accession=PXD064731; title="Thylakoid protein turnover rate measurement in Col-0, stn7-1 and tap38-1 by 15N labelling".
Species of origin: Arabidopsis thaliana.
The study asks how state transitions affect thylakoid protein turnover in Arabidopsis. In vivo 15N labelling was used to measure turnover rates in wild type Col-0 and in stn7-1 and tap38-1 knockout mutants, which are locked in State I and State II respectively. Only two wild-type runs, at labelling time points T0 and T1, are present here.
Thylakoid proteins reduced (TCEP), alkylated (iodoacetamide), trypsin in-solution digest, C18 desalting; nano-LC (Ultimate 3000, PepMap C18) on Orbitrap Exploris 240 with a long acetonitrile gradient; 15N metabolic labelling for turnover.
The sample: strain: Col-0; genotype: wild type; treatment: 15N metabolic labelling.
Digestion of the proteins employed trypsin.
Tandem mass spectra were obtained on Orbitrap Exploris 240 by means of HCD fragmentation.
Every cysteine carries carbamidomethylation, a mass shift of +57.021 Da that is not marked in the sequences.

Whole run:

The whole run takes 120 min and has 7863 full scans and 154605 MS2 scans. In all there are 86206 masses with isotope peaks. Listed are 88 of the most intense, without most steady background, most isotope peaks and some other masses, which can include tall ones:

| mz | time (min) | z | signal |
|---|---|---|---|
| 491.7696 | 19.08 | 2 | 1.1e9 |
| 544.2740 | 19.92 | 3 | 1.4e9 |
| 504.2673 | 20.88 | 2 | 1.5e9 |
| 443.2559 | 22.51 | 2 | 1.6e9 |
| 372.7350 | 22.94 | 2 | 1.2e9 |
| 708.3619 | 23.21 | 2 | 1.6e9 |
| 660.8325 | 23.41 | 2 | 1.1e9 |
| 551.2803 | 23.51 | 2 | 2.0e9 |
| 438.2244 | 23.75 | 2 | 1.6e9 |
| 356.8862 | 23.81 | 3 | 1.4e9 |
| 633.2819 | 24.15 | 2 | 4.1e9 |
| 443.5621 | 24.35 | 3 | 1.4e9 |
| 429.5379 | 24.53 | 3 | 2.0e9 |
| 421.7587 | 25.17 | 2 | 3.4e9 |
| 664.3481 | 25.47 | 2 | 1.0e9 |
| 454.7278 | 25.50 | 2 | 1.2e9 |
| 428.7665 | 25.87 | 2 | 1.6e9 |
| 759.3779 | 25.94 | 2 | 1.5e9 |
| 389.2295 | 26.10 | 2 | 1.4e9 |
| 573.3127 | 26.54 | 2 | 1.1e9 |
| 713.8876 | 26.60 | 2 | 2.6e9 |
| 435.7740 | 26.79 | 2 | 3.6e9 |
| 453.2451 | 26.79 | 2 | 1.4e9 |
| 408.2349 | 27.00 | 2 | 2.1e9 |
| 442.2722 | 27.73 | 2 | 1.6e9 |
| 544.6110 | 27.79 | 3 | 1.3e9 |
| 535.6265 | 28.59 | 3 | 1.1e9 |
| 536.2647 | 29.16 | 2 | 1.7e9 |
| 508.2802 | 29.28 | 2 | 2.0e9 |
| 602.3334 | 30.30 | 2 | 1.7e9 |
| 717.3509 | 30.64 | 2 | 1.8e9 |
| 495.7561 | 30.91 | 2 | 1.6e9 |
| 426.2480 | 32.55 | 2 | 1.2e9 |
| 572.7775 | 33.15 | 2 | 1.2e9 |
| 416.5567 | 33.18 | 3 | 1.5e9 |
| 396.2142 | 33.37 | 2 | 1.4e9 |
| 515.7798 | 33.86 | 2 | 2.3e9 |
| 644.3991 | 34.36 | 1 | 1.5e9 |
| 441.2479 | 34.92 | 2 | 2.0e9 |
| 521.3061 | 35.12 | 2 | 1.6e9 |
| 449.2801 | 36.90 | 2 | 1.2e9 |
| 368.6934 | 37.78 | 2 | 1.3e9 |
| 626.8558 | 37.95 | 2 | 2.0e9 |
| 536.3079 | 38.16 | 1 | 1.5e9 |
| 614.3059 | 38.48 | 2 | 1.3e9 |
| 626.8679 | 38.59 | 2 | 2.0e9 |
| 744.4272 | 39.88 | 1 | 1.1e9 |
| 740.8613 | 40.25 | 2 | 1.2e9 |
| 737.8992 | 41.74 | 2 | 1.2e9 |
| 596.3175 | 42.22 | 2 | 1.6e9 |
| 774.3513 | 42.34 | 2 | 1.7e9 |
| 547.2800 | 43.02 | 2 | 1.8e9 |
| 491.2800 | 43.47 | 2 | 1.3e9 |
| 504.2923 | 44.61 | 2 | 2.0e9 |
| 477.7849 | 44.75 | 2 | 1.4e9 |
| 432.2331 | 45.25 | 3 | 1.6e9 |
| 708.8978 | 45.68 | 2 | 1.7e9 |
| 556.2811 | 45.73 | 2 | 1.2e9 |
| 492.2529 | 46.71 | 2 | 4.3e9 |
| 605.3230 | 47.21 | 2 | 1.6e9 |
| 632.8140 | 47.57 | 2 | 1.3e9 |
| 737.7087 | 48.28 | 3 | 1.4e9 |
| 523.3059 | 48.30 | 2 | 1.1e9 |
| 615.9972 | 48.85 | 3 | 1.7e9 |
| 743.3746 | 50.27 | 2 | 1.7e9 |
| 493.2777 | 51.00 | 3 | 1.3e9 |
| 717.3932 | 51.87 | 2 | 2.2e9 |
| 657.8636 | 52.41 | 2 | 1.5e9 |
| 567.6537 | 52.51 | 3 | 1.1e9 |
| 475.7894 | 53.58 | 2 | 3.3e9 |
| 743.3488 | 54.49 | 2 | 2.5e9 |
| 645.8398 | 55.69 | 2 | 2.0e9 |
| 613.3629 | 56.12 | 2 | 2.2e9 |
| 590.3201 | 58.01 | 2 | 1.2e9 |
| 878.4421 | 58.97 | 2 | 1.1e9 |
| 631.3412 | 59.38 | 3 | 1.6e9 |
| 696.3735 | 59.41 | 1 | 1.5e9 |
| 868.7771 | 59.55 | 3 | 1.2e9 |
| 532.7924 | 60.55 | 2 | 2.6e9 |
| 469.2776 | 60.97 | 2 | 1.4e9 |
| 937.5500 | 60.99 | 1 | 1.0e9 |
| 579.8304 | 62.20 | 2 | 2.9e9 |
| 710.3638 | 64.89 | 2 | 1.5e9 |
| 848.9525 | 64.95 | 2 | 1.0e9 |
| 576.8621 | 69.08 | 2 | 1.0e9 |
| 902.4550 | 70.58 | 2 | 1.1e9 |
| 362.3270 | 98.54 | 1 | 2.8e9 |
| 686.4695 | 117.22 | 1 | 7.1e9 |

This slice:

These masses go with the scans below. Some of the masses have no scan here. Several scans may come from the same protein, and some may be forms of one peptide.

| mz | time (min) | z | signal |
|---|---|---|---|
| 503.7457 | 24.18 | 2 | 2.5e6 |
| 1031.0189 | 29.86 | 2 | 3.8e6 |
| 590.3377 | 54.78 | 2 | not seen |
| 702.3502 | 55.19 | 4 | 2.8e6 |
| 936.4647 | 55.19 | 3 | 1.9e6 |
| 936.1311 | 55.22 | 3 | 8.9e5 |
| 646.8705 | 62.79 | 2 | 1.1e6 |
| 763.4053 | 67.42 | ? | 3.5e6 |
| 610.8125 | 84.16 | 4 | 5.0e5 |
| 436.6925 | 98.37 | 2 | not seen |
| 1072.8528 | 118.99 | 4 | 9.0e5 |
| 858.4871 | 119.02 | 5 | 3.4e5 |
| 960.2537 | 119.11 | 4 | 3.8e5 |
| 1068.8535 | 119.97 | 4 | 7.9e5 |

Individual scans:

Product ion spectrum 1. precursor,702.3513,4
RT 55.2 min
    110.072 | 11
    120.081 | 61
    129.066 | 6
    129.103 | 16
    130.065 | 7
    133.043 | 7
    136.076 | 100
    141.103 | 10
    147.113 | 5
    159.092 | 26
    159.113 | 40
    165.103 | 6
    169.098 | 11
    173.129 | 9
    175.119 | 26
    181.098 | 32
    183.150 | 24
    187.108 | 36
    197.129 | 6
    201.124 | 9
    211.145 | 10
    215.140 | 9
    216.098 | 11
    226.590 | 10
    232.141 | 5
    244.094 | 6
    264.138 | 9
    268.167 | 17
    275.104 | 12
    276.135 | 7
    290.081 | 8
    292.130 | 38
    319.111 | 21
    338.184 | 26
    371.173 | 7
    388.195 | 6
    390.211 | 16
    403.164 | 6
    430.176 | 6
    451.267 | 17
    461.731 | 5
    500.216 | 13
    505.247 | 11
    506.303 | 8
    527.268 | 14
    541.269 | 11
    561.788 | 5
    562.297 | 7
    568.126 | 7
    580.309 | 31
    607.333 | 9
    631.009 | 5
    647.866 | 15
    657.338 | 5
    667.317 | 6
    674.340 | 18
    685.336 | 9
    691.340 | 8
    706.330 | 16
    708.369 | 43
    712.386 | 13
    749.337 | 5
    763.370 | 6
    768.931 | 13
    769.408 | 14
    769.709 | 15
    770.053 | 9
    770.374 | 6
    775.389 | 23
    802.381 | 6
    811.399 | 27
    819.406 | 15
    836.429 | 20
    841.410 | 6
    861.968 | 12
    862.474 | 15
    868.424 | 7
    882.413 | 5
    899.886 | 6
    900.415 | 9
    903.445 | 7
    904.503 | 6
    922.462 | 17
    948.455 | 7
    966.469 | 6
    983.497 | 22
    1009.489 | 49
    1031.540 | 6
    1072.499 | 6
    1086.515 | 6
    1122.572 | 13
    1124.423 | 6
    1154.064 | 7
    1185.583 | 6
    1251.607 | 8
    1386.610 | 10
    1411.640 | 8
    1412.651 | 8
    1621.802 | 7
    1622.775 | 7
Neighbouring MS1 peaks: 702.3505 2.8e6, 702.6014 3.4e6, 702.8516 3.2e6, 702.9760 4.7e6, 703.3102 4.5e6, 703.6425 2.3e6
Best hit: VSVTNPYSHSIPICEISFTFHSAGR, 99%
Protein: Probable desiccation-related protein LEA14 (LEA14, O03983)
Fragment annotation:
mz,ion
110.07,imm H
120.08,imm F
129.07,int AG
133.04,imm C(cam)
136.08,imm Y
159.11,a2+
169.10,b2-H2O+
173.13,int VT-CO
175.12,y1+
183.15,int IP-CO
187.11,b2+
201.12,int VT
211.15,int IP
216.10,int TN
232.14,y2+
264.14,y5++
268.17,b3-H2O+
290.08,int CE
338.18,int HSI
371.17,int PIC
388.20,y7++
390.21,y4+
403.16,int ICE
461.73,y8++
500.22,int PICE
505.25,y9++
527.27,y5+
541.27,y14+++
561.79,y10++
580.31,b6-H2O+
674.34,y6+
685.34,int PYSHSI
706.33,y12++
775.39,y7+
802.38,y14-H2O++
811.40,y14++
922.46,y8+
1009.49,y9+
1072.50,b10+
1122.57,y10+
1185.58,b11+
1251.61,y11+
1411.64,y12+
1412.65,y12+ isotope
1621.80,y14+

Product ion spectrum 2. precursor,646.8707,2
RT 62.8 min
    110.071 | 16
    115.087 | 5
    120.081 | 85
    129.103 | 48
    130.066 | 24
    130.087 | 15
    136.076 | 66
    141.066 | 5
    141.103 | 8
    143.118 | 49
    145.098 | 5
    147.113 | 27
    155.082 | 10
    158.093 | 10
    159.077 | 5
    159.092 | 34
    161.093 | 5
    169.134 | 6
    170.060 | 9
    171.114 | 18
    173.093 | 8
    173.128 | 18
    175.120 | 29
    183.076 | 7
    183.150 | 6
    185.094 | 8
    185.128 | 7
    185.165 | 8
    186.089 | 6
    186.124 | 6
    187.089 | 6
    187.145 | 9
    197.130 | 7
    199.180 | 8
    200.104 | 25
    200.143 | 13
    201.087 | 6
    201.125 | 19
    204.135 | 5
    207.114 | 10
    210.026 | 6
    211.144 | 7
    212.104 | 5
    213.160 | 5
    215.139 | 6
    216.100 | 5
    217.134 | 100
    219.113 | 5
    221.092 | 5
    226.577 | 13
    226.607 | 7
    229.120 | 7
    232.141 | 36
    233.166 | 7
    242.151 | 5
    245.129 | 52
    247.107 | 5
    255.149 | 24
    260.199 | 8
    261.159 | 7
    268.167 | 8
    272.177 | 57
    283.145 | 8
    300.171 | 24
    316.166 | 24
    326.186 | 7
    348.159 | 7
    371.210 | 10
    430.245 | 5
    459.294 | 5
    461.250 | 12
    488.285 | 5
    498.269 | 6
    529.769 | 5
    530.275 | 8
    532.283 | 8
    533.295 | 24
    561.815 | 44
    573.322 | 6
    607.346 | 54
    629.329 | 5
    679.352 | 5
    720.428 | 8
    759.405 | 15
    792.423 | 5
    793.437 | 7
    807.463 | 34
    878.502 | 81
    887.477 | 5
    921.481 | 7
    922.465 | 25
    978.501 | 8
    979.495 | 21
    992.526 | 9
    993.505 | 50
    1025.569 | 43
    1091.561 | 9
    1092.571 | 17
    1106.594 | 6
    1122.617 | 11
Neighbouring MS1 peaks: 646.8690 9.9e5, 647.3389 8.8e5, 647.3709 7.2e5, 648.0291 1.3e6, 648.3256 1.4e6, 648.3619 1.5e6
Best hit: GIPFASLPSYLK, 99%
Protein: Protein CLT2, chloroplastic (CLT2, A1L4X0)
Fragment annotation:
mz,ion
120.08,imm F
129.10,y1-H2O+
130.09,y1-NH3+
136.08,imm Y
143.12,a2+
147.11,y1+
171.11,b2+
260.20,y2+
268.17,b3+
316.17,int PFA
348.16,int PSY
561.82,y10++
607.35,y5+
720.43,y6+
807.46,y7+
878.50,y8+
1025.57,y9+
1122.62,y10+

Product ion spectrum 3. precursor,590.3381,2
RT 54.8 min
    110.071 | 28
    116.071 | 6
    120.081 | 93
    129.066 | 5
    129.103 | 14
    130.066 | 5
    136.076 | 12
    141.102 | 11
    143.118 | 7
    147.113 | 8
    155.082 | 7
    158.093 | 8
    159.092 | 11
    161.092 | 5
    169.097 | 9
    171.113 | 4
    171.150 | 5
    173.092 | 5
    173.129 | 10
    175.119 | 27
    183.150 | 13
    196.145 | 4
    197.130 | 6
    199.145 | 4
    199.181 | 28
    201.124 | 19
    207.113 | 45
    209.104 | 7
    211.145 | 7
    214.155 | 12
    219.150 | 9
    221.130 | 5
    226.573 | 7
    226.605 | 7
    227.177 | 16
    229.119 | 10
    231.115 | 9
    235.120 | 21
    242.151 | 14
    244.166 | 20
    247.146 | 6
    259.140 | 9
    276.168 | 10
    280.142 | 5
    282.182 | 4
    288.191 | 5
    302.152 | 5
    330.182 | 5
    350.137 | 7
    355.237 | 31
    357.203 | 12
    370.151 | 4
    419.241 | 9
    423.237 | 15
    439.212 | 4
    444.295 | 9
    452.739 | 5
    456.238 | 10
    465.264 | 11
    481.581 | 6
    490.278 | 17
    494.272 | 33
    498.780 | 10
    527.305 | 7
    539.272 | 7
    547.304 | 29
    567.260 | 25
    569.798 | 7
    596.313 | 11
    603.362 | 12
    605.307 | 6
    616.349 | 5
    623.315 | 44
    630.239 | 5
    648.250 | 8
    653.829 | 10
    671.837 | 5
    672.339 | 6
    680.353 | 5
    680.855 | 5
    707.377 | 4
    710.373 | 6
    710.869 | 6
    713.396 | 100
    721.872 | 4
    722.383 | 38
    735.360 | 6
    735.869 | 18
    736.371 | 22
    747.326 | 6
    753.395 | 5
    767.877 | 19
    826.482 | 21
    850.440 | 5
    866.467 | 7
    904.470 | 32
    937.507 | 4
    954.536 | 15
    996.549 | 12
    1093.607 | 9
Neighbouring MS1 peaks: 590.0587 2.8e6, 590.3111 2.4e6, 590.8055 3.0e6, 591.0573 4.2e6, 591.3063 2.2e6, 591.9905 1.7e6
Best hit: LSIGTYLLDGK, 55%; else AVASKDYVGLR isolated at M+1, 5%
The evidence is split between these peptides.
Protein: Protein CHLORORESPIRATORY REDUCTION 42, chloroplastic (CRR42, F4K6X0), if the peptide is right
Fragment annotation (best match):
mz,ion
129.10,y1-H2O+
136.08,imm Y
147.11,y1+
173.13,a2+
201.12,b2+
490.28,y9++
866.47,y8+

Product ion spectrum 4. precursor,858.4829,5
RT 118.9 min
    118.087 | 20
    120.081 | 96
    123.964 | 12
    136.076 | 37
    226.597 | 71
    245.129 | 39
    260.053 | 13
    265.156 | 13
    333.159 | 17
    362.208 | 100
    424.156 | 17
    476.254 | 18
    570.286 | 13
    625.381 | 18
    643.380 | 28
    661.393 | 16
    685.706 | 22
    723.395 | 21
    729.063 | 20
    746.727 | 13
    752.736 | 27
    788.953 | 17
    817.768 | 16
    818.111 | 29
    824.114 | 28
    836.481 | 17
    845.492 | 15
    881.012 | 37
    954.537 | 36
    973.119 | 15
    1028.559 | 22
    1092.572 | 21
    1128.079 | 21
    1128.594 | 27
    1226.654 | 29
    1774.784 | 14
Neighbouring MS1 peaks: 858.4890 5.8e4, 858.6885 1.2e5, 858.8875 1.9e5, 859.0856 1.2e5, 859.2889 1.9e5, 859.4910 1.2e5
Best hit: (-17.03)-QPEAEGKIRGTLLLSLAFM(+15.99)EALTIYGLVVALALLFANPFV, 90%
Protein: ATP synthase subunit c, chloroplastic (atpH, P56760)
Fragment annotation:
mz,ion
118.09,y1+
120.08,imm F
136.08,imm Y
245.13,int PF
265.16,y2+
333.16,int FAN
362.21,y3+
424.16,int FM(+15.99)E
476.25,y4+
685.71,b19+++
788.95,b15++
836.48,b16-H2O++
845.49,b16++
881.01,b17++
954.54,b18++
1092.57,b20++
1128.08,b21++
1226.65,b23-NH3++

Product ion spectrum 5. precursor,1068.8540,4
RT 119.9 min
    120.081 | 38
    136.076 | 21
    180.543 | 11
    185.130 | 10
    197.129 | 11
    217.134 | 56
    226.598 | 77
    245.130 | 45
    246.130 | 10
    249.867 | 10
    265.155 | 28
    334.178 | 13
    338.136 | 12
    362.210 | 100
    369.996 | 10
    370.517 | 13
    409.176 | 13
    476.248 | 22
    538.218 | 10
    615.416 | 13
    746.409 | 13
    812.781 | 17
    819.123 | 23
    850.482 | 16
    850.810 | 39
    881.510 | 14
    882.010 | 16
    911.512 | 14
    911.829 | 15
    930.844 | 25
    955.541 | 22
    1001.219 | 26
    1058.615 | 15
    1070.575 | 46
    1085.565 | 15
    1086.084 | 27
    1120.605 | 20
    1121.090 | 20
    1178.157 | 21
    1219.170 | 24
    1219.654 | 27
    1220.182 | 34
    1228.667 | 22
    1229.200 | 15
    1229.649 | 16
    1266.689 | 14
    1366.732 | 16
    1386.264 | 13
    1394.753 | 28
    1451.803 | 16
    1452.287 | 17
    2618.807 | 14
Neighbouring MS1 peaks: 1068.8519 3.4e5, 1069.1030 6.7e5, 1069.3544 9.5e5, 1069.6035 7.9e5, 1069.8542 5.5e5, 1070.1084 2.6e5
Compared with scan 4, the neutral mass is about 15.99 Da lighter. Recurring here: scan 4's y2+, y3+ and y4+.
Best hit: (-17.03)-QPEAEGKIRGTLLLSLAFMEALTIYGLVVALALLFANPFV, 60%
Protein: ATP synthase subunit c, chloroplastic (atpH, P56760), if the peptide is right
Fragment annotation:
mz,ion
120.08,imm F
136.08,imm Y
265.16,y2+
334.18,int IYG
338.14,b3+
362.21,y3+
409.18,b4+
476.25,y4+
538.22,b5+

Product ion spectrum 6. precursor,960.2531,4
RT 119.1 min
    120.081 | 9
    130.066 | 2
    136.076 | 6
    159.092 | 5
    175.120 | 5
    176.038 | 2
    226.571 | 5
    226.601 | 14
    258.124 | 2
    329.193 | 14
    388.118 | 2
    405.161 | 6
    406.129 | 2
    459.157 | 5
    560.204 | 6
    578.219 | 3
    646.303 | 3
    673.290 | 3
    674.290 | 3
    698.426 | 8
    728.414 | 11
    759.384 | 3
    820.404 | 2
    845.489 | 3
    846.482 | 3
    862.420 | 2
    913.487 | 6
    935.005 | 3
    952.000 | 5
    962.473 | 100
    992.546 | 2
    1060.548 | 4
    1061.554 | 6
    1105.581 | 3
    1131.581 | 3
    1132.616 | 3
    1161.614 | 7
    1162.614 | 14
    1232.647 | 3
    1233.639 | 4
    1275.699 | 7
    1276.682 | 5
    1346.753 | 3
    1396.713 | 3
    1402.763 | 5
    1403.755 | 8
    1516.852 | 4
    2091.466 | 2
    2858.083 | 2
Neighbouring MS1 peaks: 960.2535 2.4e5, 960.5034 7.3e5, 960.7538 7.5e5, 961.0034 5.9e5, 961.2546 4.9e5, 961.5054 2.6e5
Best hit: (+27.99)-M(+15.99)ETATLVAIFISGLLVSFTGYALYTAFGQPSQQLR, 40%
Protein: Protein PsbN (psbN, P62113), if the peptide is right
Fragment annotation:
mz,ion
120.08,imm F
136.08,imm Y
175.12,y1+
176.04,b1+
388.12,b3-H2O+
406.13,b3+
459.16,b4-H2O+
560.20,b5-H2O+
578.22,b5+
673.29,b6-H2O+
728.41,y6+
913.49,y8+
1060.55,y9+
1131.58,y10+
1232.65,y11+

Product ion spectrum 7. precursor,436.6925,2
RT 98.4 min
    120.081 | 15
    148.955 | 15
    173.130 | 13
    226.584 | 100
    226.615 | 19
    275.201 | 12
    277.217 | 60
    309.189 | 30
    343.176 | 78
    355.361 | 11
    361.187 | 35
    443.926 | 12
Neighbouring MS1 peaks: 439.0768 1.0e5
Best hit: unknown

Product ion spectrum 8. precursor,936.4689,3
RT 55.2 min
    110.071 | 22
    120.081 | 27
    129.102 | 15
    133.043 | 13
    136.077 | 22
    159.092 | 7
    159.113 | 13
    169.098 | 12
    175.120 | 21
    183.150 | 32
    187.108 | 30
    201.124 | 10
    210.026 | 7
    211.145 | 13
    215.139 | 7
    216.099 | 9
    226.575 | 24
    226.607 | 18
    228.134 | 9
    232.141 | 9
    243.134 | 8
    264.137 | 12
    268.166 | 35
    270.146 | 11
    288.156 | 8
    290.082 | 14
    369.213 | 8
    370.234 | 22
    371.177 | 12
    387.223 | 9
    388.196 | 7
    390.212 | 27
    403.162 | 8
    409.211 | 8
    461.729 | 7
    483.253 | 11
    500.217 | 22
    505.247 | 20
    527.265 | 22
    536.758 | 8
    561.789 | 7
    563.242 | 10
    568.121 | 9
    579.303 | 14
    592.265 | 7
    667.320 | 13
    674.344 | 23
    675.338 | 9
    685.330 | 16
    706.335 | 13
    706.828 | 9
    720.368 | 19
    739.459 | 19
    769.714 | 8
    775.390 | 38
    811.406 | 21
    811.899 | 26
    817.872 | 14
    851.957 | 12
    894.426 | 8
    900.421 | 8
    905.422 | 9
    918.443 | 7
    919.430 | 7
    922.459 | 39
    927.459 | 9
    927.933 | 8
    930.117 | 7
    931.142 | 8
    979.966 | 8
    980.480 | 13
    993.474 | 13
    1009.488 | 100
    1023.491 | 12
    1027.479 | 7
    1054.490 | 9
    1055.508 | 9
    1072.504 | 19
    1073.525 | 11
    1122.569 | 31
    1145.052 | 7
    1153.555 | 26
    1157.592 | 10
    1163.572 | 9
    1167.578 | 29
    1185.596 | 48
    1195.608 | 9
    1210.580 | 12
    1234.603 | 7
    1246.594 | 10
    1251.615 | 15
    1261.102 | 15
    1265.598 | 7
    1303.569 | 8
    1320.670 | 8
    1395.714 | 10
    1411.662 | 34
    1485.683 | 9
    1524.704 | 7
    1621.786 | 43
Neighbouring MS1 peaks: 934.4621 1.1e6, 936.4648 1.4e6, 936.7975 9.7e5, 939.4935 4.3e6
Best hit: VSVTNPYSHSIPICEISFTFHSAGR isolated at M+1, 99%
Protein: Probable desiccation-related protein LEA14 (LEA14, O03983)
Fragment annotation:
mz,ion
110.07,imm H
120.08,imm F
133.04,imm C(cam)
136.08,imm Y
159.11,a2+
169.10,b2-H2O+
175.12,y1+
183.15,int IP-CO
187.11,b2+
201.12,int VT
211.15,int IP
215.14,int EI-CO
216.10,int TN
232.14,y2+
243.13,int EI
264.14,y5++
268.17,b3-H2O+
270.15,int SVT-H2O
288.16,int SVT
290.08,int CE
369.21,b4-H2O+
371.18,int PIC
387.22,b4+
388.20,y7++
390.21,y4+
461.73,y8++
483.25,b5-H2O+
500.22,int PICE
505.25,y9++
527.27,y5+
536.76,b10++
561.79,y10++
674.34,y6+
685.33,int PYSHSI
706.34,y12++
775.39,y7+
811.41,y14++
905.42,y8-NH3+
922.46,y8+
930.12,parent-H2O+++
979.97,y17++
1009.49,y9+
1023.49,y18++
1054.49,b10-H2O+
1072.50,b10+
1122.57,y10+
1145.05,y20-NH3++
1153.56,y20++
1157.59,a11+
1167.58,b11-H2O+
1185.60,b11+
1210.58,y21++
1234.60,y11-NH3+
1251.62,y11+
1261.10,y22++
1265.60,b12-NH3+
1395.71,b13+
1411.66,y12+
1524.70,y13+
1621.79,y14+

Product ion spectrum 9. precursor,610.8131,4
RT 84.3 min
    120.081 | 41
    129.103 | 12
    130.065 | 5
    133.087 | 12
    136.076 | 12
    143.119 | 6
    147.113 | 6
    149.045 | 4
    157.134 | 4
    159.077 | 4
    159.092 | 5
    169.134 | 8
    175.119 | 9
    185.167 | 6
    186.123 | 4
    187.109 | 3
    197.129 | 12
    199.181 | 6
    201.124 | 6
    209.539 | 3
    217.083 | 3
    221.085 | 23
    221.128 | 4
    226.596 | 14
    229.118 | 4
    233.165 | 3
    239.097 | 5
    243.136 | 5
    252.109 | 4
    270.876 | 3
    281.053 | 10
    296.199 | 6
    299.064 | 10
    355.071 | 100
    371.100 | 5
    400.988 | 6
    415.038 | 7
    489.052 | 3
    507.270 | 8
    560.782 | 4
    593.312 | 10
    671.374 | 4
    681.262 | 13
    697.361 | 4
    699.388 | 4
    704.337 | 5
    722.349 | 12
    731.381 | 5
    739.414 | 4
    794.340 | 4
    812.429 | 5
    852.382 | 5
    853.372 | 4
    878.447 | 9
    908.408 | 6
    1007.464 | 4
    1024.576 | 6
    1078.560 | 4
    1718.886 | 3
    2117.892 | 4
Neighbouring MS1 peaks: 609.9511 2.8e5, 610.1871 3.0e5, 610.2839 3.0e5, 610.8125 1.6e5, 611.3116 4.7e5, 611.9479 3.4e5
Best hit: NHGGEDAINVIIESLGVESSMIR, 90%
Protein: Uncharacterized protein T12C14_230 (T12C14_230, Q9LZN7)
Fragment annotation:
mz,ion
175.12,y1+
239.10,b5-H2O++
252.11,b2+
560.78,b11++
593.31,y5+
681.26,b7+
704.34,y6-H2O+
722.35,y6+
794.34,b8+
878.45,y8+
1007.46,b10+
1078.56,y10+
1718.89,b17+

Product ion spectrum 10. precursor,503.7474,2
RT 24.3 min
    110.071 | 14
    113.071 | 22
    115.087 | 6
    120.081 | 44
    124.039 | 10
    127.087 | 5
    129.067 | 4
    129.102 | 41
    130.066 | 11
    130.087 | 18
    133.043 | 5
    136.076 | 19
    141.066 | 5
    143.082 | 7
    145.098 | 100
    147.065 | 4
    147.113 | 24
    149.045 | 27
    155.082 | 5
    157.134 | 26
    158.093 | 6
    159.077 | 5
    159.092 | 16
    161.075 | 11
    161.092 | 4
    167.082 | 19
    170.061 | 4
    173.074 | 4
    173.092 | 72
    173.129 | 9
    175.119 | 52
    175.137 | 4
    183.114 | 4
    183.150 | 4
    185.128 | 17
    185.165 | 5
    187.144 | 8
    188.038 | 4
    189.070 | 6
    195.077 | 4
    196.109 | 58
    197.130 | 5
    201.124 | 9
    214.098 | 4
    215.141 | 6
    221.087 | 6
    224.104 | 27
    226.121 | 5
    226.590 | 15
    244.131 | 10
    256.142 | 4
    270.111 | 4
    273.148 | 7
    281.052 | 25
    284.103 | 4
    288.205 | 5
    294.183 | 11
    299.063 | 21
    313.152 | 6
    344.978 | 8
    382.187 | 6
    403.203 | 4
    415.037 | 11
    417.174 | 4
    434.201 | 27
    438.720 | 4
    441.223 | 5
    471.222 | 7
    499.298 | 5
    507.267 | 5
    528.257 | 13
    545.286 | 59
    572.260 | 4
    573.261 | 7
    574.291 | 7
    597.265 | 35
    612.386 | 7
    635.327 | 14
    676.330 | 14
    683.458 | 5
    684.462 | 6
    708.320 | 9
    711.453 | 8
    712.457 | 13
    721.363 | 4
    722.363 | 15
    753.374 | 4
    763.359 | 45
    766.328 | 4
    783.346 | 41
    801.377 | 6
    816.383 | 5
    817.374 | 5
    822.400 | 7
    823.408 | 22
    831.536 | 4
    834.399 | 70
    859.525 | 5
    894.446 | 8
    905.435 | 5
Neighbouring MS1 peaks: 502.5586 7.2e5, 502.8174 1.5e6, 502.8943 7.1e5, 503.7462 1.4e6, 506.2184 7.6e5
Best hit: TAASMPCLR, 99%
Protein: Protein CHLORORESPIRATORY REDUCTION 42, chloroplastic (CRR42, F4K6X0)
Fragment annotation:
mz,ion
133.04,imm C(cam)
145.10,a2+
155.08,b2-H2O+
158.09,y1-NH3+
173.09,b2+
175.12,y1+
226.12,b3-H2O+
244.13,b3+
273.15,y4++
288.21,y2+
313.15,b4-H2O+
382.19,y6++
528.26,y4-NH3+
545.29,y4+
676.33,y5+
763.36,y6+
816.38,y7-H2O+
817.37,y7-NH3+
834.40,y7+
905.44,y8+
Likely also present: LATSGANFAR [z=2] - b2+ 185.13, y4+ 507.27, y6+ 635.33, y7+ 722.36, y8+ 823.41, y9+ 894.45

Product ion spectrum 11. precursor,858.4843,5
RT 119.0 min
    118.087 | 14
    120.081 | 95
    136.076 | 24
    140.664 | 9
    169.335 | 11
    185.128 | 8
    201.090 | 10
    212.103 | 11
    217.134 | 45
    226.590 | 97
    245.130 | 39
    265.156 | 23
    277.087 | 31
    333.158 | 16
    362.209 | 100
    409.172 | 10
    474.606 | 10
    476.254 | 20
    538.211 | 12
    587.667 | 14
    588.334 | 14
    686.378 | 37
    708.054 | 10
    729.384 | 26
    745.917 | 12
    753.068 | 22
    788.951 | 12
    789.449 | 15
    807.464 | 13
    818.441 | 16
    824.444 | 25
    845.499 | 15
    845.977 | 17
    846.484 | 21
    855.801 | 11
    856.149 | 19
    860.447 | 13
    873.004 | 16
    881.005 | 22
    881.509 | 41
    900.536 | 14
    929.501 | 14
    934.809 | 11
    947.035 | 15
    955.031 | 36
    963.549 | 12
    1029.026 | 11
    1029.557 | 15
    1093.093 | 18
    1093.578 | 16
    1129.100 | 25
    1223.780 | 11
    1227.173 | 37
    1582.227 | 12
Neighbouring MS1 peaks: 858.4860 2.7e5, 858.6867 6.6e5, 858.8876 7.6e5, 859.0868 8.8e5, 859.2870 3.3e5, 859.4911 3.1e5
Same precursor as scan 4 and at about the same time. Recurring here: scan 4's b15++, b17++, y1+, y2+, y3+ and y4+.
Best hit: (-17.03)-QPEAEGKIRGTLLLSLAFM(+15.99)EALTIYGLVVALALLFANPFV, 60%
Protein: ATP synthase subunit c, chloroplastic (atpH, P56760), if the peptide is right
Fragment annotation:
mz,ion
118.09,y1+
120.08,imm F
136.08,imm Y
265.16,y2+
333.16,int FAN
362.21,y3+
409.17,b4+
476.25,y4+
538.21,b5+
587.67,b17+++
788.95,b15++
789.45,b15++ isotope
881.01,b17++
881.51,b17++ isotope

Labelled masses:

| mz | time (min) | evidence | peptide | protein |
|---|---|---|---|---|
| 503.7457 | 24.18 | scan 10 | TAASMPCLR | CRR42 |
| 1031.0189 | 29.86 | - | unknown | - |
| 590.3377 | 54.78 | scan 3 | LSIGTYLLDGK (uncertain) | CRR42, if the peptide is right |
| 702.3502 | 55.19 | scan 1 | VSVTNPYSHSIPICEISFTFHSAGR | LEA14 |
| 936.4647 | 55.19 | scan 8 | VSVTNPYSHSIPICEISFTFHSAGR isolated at M+1 | LEA14 |
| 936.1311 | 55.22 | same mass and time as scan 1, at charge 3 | VSVTNPYSHSIPICEISFTFHSAGR | LEA14 |
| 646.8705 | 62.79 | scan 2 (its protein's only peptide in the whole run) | GIPFASLPSYLK | CLT2 (rests on one peptide) |
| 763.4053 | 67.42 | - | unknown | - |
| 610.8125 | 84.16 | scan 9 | NHGGEDAINVIIESLGVESSMIR | Uncharacterized protein T12C14_230 (Q9LZN7) |
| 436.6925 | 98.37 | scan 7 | unknown | - |
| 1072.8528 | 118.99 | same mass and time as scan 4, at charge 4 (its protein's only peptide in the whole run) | (-17.03)-QPEAEGKIRGTLLLSLAFM(+15.99)EALTIYGLVVALALLFANPFV | atpH (rests on one peptide) |
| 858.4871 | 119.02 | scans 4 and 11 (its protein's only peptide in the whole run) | (-17.03)-QPEAEGKIRGTLLLSLAFM(+15.99)EALTIYGLVVALALLFANPFV | atpH (rests on one peptide) |
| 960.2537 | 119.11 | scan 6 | (+27.99)-M(+15.99)ETATLVAIFISGLLVSFTGYALYTAFGQPSQQLR (only a guess) | psbN, if the peptide is right |
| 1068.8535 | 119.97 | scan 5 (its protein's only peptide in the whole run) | (-17.03)-QPEAEGKIRGTLLLSLAFMEALTIYGLVVALALLFANPFV (uncertain) | atpH, if the peptide is right (rests on one peptide) |